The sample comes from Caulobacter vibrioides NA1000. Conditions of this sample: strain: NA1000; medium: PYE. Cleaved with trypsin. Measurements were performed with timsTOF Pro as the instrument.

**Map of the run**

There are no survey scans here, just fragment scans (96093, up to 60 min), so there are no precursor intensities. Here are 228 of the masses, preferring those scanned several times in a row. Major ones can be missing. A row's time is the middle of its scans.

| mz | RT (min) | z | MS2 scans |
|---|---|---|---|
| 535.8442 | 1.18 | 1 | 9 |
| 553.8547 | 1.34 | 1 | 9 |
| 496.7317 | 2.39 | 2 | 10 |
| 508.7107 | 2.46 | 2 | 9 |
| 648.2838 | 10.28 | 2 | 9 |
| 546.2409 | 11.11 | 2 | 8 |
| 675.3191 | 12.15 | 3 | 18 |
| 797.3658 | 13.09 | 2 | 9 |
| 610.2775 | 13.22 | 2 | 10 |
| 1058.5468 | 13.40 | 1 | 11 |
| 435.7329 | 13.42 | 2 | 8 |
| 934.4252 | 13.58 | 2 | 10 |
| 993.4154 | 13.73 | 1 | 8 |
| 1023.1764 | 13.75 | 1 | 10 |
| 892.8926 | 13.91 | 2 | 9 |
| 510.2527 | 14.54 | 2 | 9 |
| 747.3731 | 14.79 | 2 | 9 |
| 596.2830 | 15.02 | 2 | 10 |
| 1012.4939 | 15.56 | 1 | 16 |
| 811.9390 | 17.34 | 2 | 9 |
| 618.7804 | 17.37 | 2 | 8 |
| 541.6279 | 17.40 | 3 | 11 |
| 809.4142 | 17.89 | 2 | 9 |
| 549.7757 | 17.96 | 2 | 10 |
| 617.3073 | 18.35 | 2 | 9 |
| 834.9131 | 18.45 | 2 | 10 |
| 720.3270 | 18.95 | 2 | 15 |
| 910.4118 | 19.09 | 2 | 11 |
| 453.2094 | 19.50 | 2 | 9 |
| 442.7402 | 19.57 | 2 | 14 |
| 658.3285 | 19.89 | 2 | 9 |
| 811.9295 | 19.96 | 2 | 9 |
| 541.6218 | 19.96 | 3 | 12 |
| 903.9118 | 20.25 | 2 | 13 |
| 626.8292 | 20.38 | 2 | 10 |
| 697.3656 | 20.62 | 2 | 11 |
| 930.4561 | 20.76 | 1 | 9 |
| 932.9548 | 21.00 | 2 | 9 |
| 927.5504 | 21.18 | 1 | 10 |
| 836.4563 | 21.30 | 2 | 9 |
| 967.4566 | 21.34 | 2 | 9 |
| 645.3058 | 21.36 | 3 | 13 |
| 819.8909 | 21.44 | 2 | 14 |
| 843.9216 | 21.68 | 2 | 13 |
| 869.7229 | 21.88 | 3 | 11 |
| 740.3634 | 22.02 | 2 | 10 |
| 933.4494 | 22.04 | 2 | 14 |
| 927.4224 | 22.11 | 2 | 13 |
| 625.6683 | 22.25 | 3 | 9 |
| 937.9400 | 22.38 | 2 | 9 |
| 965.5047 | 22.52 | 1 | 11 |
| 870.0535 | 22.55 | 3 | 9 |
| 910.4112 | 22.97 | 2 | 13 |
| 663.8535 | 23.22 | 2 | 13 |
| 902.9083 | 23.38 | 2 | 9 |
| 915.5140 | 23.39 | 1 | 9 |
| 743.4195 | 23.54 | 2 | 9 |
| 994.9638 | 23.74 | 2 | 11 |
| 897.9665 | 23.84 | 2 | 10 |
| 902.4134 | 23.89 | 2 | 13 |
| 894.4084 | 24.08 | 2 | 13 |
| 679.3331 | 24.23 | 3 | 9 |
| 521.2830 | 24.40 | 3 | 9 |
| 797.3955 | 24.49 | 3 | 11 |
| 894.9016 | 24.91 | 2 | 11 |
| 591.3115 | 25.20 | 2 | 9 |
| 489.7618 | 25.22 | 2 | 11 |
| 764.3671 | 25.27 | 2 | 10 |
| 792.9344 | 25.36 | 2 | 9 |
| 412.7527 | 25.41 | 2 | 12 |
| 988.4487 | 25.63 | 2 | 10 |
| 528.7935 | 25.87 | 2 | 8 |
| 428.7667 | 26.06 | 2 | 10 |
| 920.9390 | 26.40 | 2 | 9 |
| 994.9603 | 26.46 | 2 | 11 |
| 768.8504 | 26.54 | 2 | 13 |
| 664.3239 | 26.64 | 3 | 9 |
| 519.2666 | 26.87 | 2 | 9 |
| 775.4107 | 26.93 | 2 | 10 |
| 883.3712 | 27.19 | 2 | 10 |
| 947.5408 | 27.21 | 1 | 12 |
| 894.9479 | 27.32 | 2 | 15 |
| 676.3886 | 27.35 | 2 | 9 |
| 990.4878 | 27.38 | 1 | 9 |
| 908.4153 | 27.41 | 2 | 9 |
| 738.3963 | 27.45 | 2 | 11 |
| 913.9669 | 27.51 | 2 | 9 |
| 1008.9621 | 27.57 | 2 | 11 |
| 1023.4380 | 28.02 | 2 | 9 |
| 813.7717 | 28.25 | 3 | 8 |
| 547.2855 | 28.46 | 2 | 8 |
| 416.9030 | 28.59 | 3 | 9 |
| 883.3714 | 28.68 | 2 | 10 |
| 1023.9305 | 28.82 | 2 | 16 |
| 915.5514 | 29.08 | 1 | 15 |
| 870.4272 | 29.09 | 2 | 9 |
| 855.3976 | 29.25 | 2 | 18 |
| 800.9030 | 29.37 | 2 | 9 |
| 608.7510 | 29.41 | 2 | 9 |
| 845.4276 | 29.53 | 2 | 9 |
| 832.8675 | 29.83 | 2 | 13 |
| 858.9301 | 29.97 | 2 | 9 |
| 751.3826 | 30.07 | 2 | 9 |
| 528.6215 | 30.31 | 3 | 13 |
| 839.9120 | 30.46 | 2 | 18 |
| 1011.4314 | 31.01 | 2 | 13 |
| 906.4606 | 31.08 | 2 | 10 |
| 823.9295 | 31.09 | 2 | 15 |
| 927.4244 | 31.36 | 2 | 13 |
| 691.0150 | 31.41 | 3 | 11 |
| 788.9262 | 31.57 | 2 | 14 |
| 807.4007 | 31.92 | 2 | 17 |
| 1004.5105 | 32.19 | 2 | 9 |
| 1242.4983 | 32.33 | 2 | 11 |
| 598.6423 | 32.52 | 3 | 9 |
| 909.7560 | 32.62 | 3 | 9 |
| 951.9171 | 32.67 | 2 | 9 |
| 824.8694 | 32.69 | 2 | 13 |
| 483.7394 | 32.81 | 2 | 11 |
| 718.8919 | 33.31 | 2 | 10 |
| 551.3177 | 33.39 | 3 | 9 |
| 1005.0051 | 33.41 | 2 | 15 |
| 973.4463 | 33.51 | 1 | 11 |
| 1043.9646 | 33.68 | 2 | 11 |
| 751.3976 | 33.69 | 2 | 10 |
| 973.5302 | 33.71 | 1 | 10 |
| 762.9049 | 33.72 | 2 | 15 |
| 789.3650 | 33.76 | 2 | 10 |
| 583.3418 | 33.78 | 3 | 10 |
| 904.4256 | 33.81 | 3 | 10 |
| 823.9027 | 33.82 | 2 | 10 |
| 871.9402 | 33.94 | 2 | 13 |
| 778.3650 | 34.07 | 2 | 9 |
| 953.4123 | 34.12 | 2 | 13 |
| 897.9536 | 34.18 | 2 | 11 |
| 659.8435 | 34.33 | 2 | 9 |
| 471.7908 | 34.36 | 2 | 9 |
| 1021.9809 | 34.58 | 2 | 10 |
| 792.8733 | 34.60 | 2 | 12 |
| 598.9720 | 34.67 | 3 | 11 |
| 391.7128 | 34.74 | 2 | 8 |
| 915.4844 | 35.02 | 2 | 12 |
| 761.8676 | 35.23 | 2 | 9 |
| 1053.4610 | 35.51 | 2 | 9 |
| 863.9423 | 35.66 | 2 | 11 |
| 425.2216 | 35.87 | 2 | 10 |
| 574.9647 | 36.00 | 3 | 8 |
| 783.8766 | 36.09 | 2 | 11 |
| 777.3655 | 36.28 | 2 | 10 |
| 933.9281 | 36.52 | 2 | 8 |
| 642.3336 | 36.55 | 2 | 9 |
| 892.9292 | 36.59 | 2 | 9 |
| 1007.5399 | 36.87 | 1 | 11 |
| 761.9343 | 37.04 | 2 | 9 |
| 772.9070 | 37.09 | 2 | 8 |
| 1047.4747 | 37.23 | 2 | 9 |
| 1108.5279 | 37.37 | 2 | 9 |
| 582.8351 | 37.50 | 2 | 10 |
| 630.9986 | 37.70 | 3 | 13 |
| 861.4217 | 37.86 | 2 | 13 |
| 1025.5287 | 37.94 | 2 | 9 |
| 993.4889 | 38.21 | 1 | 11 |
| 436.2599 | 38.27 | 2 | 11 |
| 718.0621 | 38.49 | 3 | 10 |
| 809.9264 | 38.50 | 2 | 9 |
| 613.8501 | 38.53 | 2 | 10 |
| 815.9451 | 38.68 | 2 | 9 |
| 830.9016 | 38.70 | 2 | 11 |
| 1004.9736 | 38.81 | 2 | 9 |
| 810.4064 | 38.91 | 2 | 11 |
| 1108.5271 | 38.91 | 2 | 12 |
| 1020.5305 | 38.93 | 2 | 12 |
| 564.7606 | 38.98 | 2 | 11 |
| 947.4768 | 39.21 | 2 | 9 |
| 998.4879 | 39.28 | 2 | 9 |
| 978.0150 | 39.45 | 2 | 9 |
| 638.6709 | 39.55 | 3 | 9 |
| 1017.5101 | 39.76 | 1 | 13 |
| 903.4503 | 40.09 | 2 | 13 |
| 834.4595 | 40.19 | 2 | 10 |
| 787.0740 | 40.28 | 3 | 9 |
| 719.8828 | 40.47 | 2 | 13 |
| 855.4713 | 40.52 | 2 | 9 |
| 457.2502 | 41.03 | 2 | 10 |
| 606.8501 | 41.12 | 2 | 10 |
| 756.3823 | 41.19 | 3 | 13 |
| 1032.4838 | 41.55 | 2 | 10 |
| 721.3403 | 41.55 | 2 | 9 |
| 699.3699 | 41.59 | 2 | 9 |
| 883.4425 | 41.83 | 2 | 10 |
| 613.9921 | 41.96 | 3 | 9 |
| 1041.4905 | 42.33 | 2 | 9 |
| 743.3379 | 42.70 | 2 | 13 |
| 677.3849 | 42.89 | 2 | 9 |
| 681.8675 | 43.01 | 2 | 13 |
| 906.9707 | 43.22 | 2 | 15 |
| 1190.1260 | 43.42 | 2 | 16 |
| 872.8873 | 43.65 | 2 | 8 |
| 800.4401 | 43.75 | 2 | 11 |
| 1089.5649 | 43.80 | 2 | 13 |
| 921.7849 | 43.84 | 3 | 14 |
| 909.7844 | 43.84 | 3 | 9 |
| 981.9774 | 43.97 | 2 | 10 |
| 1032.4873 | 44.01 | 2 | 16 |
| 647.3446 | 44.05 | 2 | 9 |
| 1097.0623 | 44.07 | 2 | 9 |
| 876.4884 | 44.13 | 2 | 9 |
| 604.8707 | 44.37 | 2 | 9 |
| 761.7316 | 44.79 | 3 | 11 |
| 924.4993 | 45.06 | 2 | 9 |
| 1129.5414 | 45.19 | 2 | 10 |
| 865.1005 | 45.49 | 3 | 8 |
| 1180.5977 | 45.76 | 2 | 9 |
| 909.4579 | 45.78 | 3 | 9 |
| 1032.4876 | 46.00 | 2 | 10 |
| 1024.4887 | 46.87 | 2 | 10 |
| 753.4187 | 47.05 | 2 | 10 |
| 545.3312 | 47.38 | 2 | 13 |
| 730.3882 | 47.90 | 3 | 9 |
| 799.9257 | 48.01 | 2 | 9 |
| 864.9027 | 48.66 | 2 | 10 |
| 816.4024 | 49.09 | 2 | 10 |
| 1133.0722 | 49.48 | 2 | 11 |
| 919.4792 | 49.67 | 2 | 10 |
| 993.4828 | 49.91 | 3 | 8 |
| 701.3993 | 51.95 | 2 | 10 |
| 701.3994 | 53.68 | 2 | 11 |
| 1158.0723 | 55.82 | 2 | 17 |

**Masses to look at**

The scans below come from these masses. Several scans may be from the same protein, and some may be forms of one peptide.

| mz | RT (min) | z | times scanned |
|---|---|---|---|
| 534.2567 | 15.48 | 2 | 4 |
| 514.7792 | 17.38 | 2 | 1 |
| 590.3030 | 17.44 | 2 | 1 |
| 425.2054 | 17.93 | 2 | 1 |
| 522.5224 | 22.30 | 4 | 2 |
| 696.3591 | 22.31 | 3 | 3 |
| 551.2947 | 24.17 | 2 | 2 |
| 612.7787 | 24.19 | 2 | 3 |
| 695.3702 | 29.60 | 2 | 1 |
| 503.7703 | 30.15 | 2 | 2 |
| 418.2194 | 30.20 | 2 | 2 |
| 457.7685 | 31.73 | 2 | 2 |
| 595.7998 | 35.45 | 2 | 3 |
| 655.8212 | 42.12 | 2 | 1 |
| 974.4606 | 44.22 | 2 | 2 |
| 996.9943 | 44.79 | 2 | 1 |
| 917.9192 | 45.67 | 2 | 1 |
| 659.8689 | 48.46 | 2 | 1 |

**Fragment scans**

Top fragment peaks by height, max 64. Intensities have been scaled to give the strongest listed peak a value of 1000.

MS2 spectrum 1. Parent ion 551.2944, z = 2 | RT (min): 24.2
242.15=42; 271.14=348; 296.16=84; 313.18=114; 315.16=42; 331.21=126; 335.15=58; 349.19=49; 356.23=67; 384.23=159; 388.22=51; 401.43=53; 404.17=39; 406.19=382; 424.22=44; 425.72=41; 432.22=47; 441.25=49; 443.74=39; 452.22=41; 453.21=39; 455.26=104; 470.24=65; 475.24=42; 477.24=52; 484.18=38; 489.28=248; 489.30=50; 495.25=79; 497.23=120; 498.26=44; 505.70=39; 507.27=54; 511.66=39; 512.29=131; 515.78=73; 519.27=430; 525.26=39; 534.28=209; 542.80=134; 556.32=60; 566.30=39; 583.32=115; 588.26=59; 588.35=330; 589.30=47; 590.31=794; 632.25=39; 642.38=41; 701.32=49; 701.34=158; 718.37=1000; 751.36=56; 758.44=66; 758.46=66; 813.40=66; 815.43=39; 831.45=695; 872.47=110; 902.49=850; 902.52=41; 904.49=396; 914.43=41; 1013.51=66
Possible sequences:
  AQALQAIAC[+57.0215]R - moderate, 80%
  AQALQALAC[+57.0215]R - very weak, 20%
Protein: Cobyric acid synthase (cobQ, A0A0H3C8A6)
Matched peaks (best match): 718.37 y6, 902.49 y8, 590.31 y5, 831.45 y7, 519.27 y4, 406.19 y3, 271.14 b3, 384.23 b4, 701.34 y6-NH3, 512.29 b5, 583.32 b6, 313.18 internal QAL, 495.25 b5-NH3, 515.78 y9++, 1013.51 y9-NH3, 335.15 y2, 507.27 y9-NH3++, 441.25 internal QALQ, 242.15 internal LQ, 566.30 b6-NH3

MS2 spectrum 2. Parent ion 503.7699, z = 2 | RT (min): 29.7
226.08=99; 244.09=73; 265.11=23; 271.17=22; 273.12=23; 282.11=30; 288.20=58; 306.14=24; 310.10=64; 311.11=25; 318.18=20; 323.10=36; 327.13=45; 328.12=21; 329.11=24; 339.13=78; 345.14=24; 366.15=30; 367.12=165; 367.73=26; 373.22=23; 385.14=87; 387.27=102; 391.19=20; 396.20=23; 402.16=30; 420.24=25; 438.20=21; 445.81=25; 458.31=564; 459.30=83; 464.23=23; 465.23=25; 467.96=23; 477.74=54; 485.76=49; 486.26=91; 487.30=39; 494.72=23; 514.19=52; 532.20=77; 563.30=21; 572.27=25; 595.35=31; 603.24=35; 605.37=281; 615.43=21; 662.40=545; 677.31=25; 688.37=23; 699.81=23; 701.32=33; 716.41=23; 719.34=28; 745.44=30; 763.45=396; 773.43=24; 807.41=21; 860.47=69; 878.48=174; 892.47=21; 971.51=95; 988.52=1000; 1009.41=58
Possible sequences:
  QDTGFAVIR - very strong, 99%
Protein: Short-chain acyl-CoA hydrolase (CCNA_03342, A0A0H3CC32)
Matched peaks: 458.31 y4, 662.40 y6, 763.45 y7, 605.37 y5, 878.48 y8, 387.27 y3, 226.08 b2-H2O, 385.14 b4-NH3, 532.20 b5-NH3, 244.09 b2, 860.47 y8-H2O, 288.20 y2, 327.13 b3-H2O, 603.24 b6-NH3, 701.32 b7-H2O, 745.44 y7-H2O, 402.16 b4, 719.34 b7, 345.14 b3, 373.22 y7-H2O++, 328.12 b3-NH3, 318.18 internal FAV

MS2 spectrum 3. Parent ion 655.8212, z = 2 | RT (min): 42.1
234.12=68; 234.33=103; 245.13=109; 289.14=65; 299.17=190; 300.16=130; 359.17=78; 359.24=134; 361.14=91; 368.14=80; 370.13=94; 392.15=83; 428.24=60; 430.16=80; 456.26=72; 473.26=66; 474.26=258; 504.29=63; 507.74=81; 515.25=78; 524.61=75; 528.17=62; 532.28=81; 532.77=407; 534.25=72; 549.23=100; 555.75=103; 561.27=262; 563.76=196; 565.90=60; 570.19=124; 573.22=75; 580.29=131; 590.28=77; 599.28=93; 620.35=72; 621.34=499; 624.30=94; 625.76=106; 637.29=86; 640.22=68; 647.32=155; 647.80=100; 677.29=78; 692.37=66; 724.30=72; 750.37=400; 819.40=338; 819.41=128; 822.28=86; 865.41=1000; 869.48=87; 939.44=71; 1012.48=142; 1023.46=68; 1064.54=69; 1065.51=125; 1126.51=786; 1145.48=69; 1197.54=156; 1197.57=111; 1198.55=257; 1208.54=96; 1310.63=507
Possible sequences:
  IANFDEFDALR - very strong, 99%
Protein: Cobyric acid synthase (cobQ, A0A0H3C8A6)
Matched peaks: 865.41 y7, 1126.51 y9, 621.34 y5, 750.37 y6, 561.27 b5, 474.26 y4, 563.76 y9++, 299.17 b3, 1197.54 y10, 647.32 precursor-NH3++, 1012.48 y8, 359.24 y3, 599.28 y10++, 392.15 internal FDE, 590.28 y10-H2O++, 456.26 y4-H2O, 1023.46 b9, 428.24 b4-H2O

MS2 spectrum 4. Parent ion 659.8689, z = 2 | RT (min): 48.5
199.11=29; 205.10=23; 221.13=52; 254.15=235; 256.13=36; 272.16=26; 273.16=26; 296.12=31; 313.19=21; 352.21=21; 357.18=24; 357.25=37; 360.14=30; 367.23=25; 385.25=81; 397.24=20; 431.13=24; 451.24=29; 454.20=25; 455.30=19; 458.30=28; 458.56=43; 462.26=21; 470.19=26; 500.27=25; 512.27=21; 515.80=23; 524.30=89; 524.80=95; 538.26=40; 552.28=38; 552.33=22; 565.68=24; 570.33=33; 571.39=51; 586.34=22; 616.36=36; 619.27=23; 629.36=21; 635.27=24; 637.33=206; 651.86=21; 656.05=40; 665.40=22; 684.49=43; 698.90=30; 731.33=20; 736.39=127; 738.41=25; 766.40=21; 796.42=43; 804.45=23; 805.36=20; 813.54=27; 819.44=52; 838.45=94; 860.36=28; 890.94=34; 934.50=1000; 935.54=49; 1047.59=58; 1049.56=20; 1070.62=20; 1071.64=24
Possible sequences:
  ASLLPTVVESFR - strong, 90%
Protein: Cobyric acid synthase (cobQ, A0A0H3C8A6)
Matched peaks: 934.50 y8, 254.15 b3-H2O, 637.33 y5, 524.80 y9++ isotope, 524.30 y9++, 385.25 b4, 1047.59 y9, 819.44 y7-H2O, 538.26 y4, 357.25 a4, 272.16 b3, 367.23 b4-H2O

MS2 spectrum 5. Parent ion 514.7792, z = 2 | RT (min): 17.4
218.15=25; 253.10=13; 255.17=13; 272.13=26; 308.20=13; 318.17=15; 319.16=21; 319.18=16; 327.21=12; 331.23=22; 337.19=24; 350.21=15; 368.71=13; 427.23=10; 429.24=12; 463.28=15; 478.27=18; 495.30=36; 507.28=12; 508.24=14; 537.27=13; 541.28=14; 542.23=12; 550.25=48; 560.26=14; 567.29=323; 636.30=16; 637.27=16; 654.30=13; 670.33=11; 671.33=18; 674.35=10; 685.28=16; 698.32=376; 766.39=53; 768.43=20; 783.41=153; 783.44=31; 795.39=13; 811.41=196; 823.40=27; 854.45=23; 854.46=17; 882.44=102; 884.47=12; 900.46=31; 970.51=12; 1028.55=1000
Possible sequences:
  RPTPDMLAK - very strong, 99%
Protein: Short-chain acyl-CoA hydrolase (CCNA_03342, A0A0H3CC32)
Matched peaks: 1028.55 precursor, 698.32 b6, 567.29 b5, 811.41 b7, 783.41 a7, 882.44 b8, 550.25 b5-NH3, 218.15 y2, 337.19 b3-H2O, 854.45 y8-H2O, 331.23 y3, 560.26 y5-NH3, 327.21 a3, 542.23 internal PTPDM, 670.33 a6, 674.35 y6

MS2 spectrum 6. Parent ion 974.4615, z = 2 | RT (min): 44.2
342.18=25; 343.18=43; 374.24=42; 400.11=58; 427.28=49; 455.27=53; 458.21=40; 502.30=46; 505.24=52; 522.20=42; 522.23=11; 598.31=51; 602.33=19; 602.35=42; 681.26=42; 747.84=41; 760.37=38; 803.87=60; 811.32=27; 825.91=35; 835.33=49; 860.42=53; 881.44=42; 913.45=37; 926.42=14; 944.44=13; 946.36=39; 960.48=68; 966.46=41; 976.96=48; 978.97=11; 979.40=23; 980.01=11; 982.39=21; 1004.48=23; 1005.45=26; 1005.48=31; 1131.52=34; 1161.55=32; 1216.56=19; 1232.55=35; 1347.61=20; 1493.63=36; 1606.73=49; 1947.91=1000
Possible sequences:
  PMLIFDTGEPDGAVSADGR - strong, 90%
Protein: Cobyric acid synthase (cobQ, A0A0H3C8A6)
Matched peaks: 1947.91 precursor, 803.87 y16++, 455.27 b4, 860.42 y17++, 505.24 y5, 1606.73 y16, 1493.63 y15, 342.18 b3, 1004.48 b9, 602.33 b5, 1216.56 b11, 926.42 y10-H2O, 944.44 y10

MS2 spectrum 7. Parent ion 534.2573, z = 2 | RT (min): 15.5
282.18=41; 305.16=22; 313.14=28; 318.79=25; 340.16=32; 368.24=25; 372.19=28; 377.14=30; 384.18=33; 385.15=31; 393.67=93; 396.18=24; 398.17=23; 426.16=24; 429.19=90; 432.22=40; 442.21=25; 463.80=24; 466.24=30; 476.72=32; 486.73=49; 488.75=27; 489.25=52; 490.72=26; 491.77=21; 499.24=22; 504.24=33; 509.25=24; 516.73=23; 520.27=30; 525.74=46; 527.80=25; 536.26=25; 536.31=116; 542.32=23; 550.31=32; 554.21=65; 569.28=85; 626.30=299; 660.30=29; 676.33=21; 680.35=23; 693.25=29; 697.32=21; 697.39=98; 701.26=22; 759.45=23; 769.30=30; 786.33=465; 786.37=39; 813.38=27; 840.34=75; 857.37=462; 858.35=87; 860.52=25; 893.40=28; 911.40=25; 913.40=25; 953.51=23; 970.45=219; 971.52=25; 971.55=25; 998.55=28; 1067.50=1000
Possible sequences:
  PLAC[+57.0215]GHQER - very strong, 99%
Protein: MviM-like NAD-dependent oxidoreductase (CCNA_02094, A0A0H3CB32)
Matched peaks: 1067.50 precursor, 786.33 y6, 857.37 y7, 626.30 y5, 970.45 y8, 393.67 y6++, 429.19 y7++, 569.28 y4, 840.34 y7-NH3, 525.74 precursor-NH3++, 282.18 b3, 432.22 y3, 476.72 y8-H2O++, 385.15 y6-NH3++, 769.30 y6-NH3, 893.40 b8, 442.21 b4, 426.16 internal AC[+57.0215]GH, 499.24 b5

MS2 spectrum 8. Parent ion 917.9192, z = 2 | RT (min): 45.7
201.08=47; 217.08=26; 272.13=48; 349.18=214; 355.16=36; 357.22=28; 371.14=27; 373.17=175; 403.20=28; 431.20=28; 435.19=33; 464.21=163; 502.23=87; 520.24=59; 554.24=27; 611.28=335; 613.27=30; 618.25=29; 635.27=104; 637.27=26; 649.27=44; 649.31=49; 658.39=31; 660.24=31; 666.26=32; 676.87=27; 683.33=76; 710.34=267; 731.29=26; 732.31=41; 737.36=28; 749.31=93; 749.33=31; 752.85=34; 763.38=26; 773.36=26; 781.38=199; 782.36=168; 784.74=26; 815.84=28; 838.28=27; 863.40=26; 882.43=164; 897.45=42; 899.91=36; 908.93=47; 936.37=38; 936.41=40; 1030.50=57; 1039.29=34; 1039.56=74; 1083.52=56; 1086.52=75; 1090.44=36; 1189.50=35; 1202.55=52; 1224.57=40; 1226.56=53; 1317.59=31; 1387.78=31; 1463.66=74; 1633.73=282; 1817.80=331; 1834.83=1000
Possible sequences:
  AEATFDNGFTAVFDSSR - very strong, 99%
Protein: MviM-like NAD-dependent oxidoreductase (CCNA_02094, A0A0H3CB32)
Matched peaks: 1834.83 precursor, 611.28 y5, 710.34 y6, 349.18 y3, 781.38 y7, 373.17 b4, 782.36 y14++, 882.43 y8, 464.21 y4, 635.27 b6, 749.31 b7, 502.23 b5-H2O, 1086.52 y10, 520.24 b5, 272.13 b3, 201.08 b2, 1224.57 b12, 936.37 b9-NH3, 355.16 b4-H2O, 435.19 internal ATFD, 731.29 b7-H2O, 763.38 y7-H2O, 773.36 y14-H2O++

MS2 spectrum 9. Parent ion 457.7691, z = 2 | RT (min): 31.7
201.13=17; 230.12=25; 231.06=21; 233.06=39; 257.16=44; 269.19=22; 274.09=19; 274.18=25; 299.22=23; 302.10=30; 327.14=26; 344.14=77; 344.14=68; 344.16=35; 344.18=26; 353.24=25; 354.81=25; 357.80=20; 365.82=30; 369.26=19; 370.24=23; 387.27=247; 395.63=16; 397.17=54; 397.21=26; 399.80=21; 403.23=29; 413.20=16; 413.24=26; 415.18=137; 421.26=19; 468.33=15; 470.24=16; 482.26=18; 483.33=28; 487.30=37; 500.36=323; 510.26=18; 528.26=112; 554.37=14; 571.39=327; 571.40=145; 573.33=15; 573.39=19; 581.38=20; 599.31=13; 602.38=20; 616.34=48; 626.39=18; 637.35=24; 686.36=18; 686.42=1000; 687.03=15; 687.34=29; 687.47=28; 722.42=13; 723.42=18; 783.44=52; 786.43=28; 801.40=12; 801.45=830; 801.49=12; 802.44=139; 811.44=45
Possible sequences:
  IDDALLVR - very strong, 99%
Protein: Short-chain acyl-CoA hydrolase (CCNA_03342, A0A0H3CC32)
Matched peaks: 686.42 y6, 801.45 y7, 571.39 y5, 500.36 y4, 387.27 y3, 415.18 b4, 528.26 b5, 344.14 b3, 397.17 b4-H2O, 783.44 y7-H2O, 257.16 y2-NH3, 302.10 internal DDA, 483.33 y4-NH3, 413.24 internal DALL, 274.18 y2, 370.24 y3-NH3, 231.06 internal DD, 510.26 b5-H2O, 201.13 a2, 554.37 y5-NH3, 722.42 b7-H2O

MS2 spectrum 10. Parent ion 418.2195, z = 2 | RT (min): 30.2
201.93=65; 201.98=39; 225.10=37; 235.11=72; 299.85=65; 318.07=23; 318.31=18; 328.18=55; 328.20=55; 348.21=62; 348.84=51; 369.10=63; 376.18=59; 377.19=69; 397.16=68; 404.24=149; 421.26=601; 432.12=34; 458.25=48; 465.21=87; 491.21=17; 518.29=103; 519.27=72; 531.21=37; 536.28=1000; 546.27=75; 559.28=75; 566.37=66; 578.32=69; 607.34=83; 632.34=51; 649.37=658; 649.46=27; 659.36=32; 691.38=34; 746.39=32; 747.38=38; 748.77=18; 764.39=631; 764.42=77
Possible sequences:
  ADLDFVR - very strong, 99%
Protein: Cobyric acid synthase (cobQ, A0A0H3C8A6)
Matched peaks: 536.28 y4, 649.37 y5, 764.39 y6, 421.26 y3, 397.16 b4-H2O, 632.34 y5-NH3, 747.38 y6-NH3, 746.39 y6-H2O

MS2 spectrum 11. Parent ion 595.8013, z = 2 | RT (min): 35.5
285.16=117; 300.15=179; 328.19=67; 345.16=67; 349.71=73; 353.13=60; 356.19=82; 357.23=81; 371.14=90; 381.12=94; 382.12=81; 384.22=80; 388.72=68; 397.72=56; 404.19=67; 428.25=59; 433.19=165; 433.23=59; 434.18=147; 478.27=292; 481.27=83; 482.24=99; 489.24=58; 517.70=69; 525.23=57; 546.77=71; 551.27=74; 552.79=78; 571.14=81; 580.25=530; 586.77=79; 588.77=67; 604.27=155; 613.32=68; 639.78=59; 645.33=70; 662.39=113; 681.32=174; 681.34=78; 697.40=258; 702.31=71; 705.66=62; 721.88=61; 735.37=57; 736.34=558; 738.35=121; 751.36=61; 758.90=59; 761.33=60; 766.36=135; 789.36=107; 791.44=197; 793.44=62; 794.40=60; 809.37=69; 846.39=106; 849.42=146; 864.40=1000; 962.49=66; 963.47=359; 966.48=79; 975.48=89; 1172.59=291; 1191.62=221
Possible sequences:
  AGVVGAGVFGGYH - very strong, 99%
Protein: MviM-like NAD-dependent oxidoreductase (CCNA_02094, A0A0H3CB32)
Matched peaks: 864.40 y9, 736.34 y7, 580.25 y5, 963.47 y10, 433.19 y4, 285.16 internal VGAG, 482.24 y10++, 384.22 b5, 404.19 y8++

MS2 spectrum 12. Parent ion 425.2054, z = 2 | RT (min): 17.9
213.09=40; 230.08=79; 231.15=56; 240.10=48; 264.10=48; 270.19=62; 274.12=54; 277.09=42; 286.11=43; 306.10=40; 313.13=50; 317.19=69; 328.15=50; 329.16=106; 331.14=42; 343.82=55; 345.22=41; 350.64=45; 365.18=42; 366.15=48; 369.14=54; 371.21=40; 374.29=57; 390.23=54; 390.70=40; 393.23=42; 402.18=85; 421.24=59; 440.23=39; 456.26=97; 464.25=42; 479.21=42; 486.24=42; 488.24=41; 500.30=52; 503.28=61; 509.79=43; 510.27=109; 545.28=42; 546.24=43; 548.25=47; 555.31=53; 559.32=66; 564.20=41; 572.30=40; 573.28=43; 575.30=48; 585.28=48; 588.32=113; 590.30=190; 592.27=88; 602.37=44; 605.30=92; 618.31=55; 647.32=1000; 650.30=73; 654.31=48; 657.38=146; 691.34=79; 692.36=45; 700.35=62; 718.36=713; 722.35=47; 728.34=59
Possible sequences:
  MAGSWAAR - very strong, 99%
Protein: Cobyric acid synthase (cobQ, A0A0H3C8A6)
Matched peaks: 647.32 y6, 718.36 y7, 590.30 y5, 329.16 internal WAA, 317.19 y3, 700.35 y7-H2O, 503.28 y4, 274.12 internal SW, 313.13 internal GSW-H2O, 573.28 y5-NH3, 331.14 internal GSW, 486.24 y4-NH3, 572.30 y5-H2O

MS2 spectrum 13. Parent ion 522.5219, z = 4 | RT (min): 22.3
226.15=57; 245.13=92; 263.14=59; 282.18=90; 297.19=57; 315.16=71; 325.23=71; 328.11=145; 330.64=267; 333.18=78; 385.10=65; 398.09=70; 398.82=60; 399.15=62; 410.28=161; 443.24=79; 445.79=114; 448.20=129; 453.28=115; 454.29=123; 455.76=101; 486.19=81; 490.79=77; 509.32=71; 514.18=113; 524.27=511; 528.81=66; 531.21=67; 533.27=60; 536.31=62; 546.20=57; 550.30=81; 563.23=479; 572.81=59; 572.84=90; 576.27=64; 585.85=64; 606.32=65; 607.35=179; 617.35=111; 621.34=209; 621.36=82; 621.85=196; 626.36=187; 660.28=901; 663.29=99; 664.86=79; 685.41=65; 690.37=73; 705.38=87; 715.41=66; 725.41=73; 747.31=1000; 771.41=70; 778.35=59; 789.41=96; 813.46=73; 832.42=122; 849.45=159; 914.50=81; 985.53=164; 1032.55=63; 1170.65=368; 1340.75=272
Possible sequences:
  AGKPVYSEKPLAVSPDDADK - strong, 90%
Protein: MviM-like NAD-dependent oxidoreductase (CCNA_02094, A0A0H3CB32)
Matched peaks: 747.31 y7, 660.28 y6, 563.23 y5, 1170.65 b11, 1340.75 b13, 330.64 y6++, 621.34 b12++, 328.11 internal PDD, 448.20 y4, 832.42 b8, 453.28 b5, 514.18 internal PDDAD, 282.18 internal PLA, 705.38 b14-H2O++, 333.18 y3, 315.16 y3-H2O, 399.15 internal PDDA, 546.20 y5-NH3

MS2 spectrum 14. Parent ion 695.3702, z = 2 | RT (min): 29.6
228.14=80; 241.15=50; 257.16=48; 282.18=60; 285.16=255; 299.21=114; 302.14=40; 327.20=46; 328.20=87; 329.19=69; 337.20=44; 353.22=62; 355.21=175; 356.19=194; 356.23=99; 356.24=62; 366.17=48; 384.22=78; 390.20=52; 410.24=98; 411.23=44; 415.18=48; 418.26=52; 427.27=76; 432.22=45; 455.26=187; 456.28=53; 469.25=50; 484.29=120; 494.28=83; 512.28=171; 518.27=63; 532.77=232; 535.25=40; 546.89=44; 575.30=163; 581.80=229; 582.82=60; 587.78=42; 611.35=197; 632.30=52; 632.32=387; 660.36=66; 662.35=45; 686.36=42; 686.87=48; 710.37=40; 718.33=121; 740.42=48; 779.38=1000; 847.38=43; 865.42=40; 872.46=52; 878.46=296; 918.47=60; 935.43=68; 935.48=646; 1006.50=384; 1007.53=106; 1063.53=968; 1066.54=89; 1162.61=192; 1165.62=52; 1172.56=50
Against scan 11, this peptide measures about 199.14 Da heavier. Shared peaks include scan 11's b5. Shifted by that mass: that scan's y4 to 632.32 (y6 here), y5 to 779.38 (y7 here), y7 to 935.48 (y9 here), y9 to 1063.53 (y11 here), y10 to 1162.61 (y12 here).
Possible sequences:
  AGVVGAGVFGGYHAK - very strong, 99%
Protein: MviM-like NAD-dependent oxidoreductase (CCNA_02094, A0A0H3CB32)
Matched peaks: 779.38 y7, 1063.53 y11, 935.48 y9, 632.32 y6, 1006.50 y10, 878.46 y8, 285.16 internal VGAG, 581.80 y12++, 611.35 b8, 1162.61 y12, 455.26 b6, 355.21 y3, 512.28 b7, 575.30 y5, 484.29 a7, 299.21 a4, 356.23 a5, 228.14 b3, 384.22 b5, 427.27 a6, 518.27 y4, 390.20 y7++, 872.46 b11, 686.87 precursor-NH3++, 740.42 b9-H2O, 327.20 b4, 337.20 y3-H2O, 686.36 precursor-H2O++

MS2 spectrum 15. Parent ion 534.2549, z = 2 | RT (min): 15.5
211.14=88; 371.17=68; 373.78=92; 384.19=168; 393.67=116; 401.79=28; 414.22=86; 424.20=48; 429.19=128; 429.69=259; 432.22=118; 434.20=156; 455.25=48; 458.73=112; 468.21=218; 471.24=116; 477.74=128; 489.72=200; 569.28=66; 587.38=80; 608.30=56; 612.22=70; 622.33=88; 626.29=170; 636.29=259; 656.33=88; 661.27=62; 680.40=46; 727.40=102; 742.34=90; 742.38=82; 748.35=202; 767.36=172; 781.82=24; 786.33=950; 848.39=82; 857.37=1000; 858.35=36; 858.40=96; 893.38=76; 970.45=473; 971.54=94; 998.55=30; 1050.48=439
The same precursor as scan 7 and at about the same time. The peaks in common include scan 7's y3, y4, y5, y6, y6++, y7, y7++ and y8.
Possible sequences:
  PLAC[+57.0215]GHQER - very strong, 99%
Protein: MviM-like NAD-dependent oxidoreductase (CCNA_02094, A0A0H3CB32)
Matched peaks: 857.37 y7, 786.33 y6, 970.45 y8, 636.29 b6, 626.29 y5, 429.19 y7++, 432.22 y3, 393.67 y6++, 211.14 b2, 414.22 y3-H2O, 893.38 b8, 569.28 y4, 608.30 y5-H2O, 424.20 b4-H2O

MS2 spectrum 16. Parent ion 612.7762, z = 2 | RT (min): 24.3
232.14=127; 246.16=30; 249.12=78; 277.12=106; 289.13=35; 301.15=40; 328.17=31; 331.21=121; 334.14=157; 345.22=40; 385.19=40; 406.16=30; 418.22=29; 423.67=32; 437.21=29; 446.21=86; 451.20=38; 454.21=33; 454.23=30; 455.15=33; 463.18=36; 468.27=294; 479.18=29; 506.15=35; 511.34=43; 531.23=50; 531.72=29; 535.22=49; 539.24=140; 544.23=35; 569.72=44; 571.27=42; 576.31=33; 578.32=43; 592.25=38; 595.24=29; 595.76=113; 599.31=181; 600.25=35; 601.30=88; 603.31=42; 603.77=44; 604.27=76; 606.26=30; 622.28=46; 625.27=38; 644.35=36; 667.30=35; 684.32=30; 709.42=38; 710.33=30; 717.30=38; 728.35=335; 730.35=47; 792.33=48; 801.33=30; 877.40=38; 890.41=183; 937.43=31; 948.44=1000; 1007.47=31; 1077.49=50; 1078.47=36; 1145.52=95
Possible sequences:
  FEGYEMHVGR - very strong, 99%
Protein: Cobyric acid synthase (cobQ, A0A0H3C8A6)
Matched peaks: 948.44 y8, 728.35 y6, 468.27 y4, 599.31 y5, 334.14 b3, 539.24 y9++, 232.14 y2, 331.21 y3, 277.12 b2, 446.21 y7++, 249.12 a2, 604.27 precursor-NH3++, 1077.49 y9, 603.77 precursor-H2O++, 710.33 y6-H2O, 437.21 y7-H2O++, 479.18 internal EGYE

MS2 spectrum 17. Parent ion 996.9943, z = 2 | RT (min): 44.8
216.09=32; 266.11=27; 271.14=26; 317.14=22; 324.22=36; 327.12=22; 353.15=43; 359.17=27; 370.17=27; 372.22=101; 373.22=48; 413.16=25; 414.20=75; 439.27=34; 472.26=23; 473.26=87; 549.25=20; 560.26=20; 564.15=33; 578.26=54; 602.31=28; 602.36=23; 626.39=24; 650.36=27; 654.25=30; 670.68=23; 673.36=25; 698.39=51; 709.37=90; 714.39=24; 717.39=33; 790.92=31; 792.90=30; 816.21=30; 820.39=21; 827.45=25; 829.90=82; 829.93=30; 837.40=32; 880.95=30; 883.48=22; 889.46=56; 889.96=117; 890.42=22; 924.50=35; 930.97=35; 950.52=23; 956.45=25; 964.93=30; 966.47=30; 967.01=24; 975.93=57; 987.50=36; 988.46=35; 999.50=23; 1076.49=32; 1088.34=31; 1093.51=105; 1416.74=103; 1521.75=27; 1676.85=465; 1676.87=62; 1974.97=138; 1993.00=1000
Possible sequences:
  NTTPYPLIENFTETPAGK - strong, 90%
Protein: MviM-like NAD-dependent oxidoreductase (CCNA_02094, A0A0H3CB32)
Matched peaks: 1676.85 y15, 889.96 y16++ isotope, 1093.51 y10, 1416.74 y13, 372.22 y4, 473.26 y5, 414.20 b4, 889.46 y16++, 324.22 internal PLI, 930.97 y17-H2O++, 216.09 b2, 1076.49 y10-NH3, 829.93 y15-H2O++, 880.95 y16-NH3++, 602.31 y6, 317.14 b3

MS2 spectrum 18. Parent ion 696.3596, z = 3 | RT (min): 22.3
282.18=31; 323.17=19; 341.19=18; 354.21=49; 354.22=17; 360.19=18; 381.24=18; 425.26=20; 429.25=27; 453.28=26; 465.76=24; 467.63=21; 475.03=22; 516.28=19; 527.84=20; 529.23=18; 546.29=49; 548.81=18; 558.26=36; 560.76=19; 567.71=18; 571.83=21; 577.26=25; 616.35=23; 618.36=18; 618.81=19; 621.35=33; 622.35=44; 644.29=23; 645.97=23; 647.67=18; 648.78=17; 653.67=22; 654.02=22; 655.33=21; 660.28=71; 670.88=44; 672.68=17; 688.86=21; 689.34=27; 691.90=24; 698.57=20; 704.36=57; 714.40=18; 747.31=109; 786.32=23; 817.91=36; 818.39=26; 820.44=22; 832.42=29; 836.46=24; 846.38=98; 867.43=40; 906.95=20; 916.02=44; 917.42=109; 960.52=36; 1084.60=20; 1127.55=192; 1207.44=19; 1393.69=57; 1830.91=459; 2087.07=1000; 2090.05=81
The same neutral mass as scan 13, at another charge and at about the same time. Shared peaks include that scan's b5, b8, b12++, y6 and y7.
Possible sequences:
  AGKPVYSEKPLAVSPDDADK - very strong, 99%
Protein: MviM-like NAD-dependent oxidoreductase (CCNA_02094, A0A0H3CB32)
Matched peaks: 2087.07 precursor, 1830.91 y17, 1127.55 y11, 917.42 y9, 747.31 y7, 846.38 y8, 660.28 y6, 704.36 internal PVYSEK, 354.21 b4, 670.88 b13++, 867.43 y16++, 817.91 y15++, 960.52 b9, 621.35 b12++, 282.18 internal PLA, 832.42 b8, 453.28 b5, 616.35 b6, 653.67 y18+++, 820.44 b16++, 906.95 y17-H2O++, 714.40 b14++, 360.19 internal PVY, 672.68 y19+++

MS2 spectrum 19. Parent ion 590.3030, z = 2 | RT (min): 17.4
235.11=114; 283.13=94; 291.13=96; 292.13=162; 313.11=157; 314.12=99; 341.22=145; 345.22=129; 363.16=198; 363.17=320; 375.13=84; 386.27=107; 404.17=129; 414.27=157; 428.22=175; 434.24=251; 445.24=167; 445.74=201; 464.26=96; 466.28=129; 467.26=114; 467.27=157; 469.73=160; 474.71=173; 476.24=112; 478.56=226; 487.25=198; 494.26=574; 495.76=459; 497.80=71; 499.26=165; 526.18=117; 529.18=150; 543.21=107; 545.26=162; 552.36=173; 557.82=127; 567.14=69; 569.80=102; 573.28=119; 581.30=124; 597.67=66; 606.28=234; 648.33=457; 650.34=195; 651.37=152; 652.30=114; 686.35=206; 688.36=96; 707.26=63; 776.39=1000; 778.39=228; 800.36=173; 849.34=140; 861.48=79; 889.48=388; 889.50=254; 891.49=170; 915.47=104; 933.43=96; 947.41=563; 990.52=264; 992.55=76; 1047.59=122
Possible sequences: no reliable match

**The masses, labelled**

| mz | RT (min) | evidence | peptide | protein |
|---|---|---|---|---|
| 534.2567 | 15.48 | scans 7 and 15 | PLAC[+57.0215]GHQER | MviM-like NAD-dependent oxidoreductase (A0A0H3CB32) |
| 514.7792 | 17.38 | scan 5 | RPTPDMLAK | Short-chain acyl-CoA hydrolase (A0A0H3CC32) |
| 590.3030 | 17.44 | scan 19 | unknown | - |
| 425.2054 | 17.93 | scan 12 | MAGSWAAR | cobQ |
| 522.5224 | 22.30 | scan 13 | AGKPVYSEKPLAVSPDDADK | MviM-like NAD-dependent oxidoreductase (A0A0H3CB32) |
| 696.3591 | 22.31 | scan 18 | AGKPVYSEKPLAVSPDDADK | MviM-like NAD-dependent oxidoreductase (A0A0H3CB32) |
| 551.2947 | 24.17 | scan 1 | AQALQAIAC[+57.0215]R (I or L uncertain) | cobQ |
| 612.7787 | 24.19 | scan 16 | FEGYEMHVGR | cobQ |
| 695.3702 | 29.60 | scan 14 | AGVVGAGVFGGYHAK | MviM-like NAD-dependent oxidoreductase (A0A0H3CB32) |
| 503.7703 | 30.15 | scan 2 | QDTGFAVIR | Short-chain acyl-CoA hydrolase (A0A0H3CC32) |
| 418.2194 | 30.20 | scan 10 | ADLDFVR | cobQ |
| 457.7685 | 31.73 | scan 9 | IDDALLVR | Short-chain acyl-CoA hydrolase (A0A0H3CC32) |
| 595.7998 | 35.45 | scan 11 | AGVVGAGVFGGYH | MviM-like NAD-dependent oxidoreductase (A0A0H3CB32) |
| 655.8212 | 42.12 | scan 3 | IANFDEFDALR | cobQ |
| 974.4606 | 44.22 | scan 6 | PMLIFDTGEPDGAVSADGR | cobQ |
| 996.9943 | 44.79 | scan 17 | NTTPYPLIENFTETPAGK | MviM-like NAD-dependent oxidoreductase (A0A0H3CB32) |
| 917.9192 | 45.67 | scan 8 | AEATFDNGFTAVFDSSR | MviM-like NAD-dependent oxidoreductase (A0A0H3CB32) |
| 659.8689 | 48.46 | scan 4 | ASLLPTVVESFR | cobQ |

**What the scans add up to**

- Scans 1, 3, 4, 6, 10, 12 and 16: 7 peptides of Cobyric acid synthase (cobQ, A0A0H3C8A6). These scans cover residues 57-66, 94-101, 108-119, 261-271, 304-310, 386-395 and 402-420 of its 484 residues.
- Scans 2, 5 and 9: 3 peptides of Short-chain acyl-CoA hydrolase (CCNA_03342, A0A0H3CC32). These scans cover residues 61-69, 80-87 and 129-137 of its 147 residues.
- Scans 7, 8, 11, 13, 14, 15, 17 and 18: 6 peptides of MviM-like NAD-dependent oxidoreductase (CCNA_02094, A0A0H3CB32). These scans cover residues 7-21, 86-105, 116-124, 199-215 and 244-261 of its 305 residues.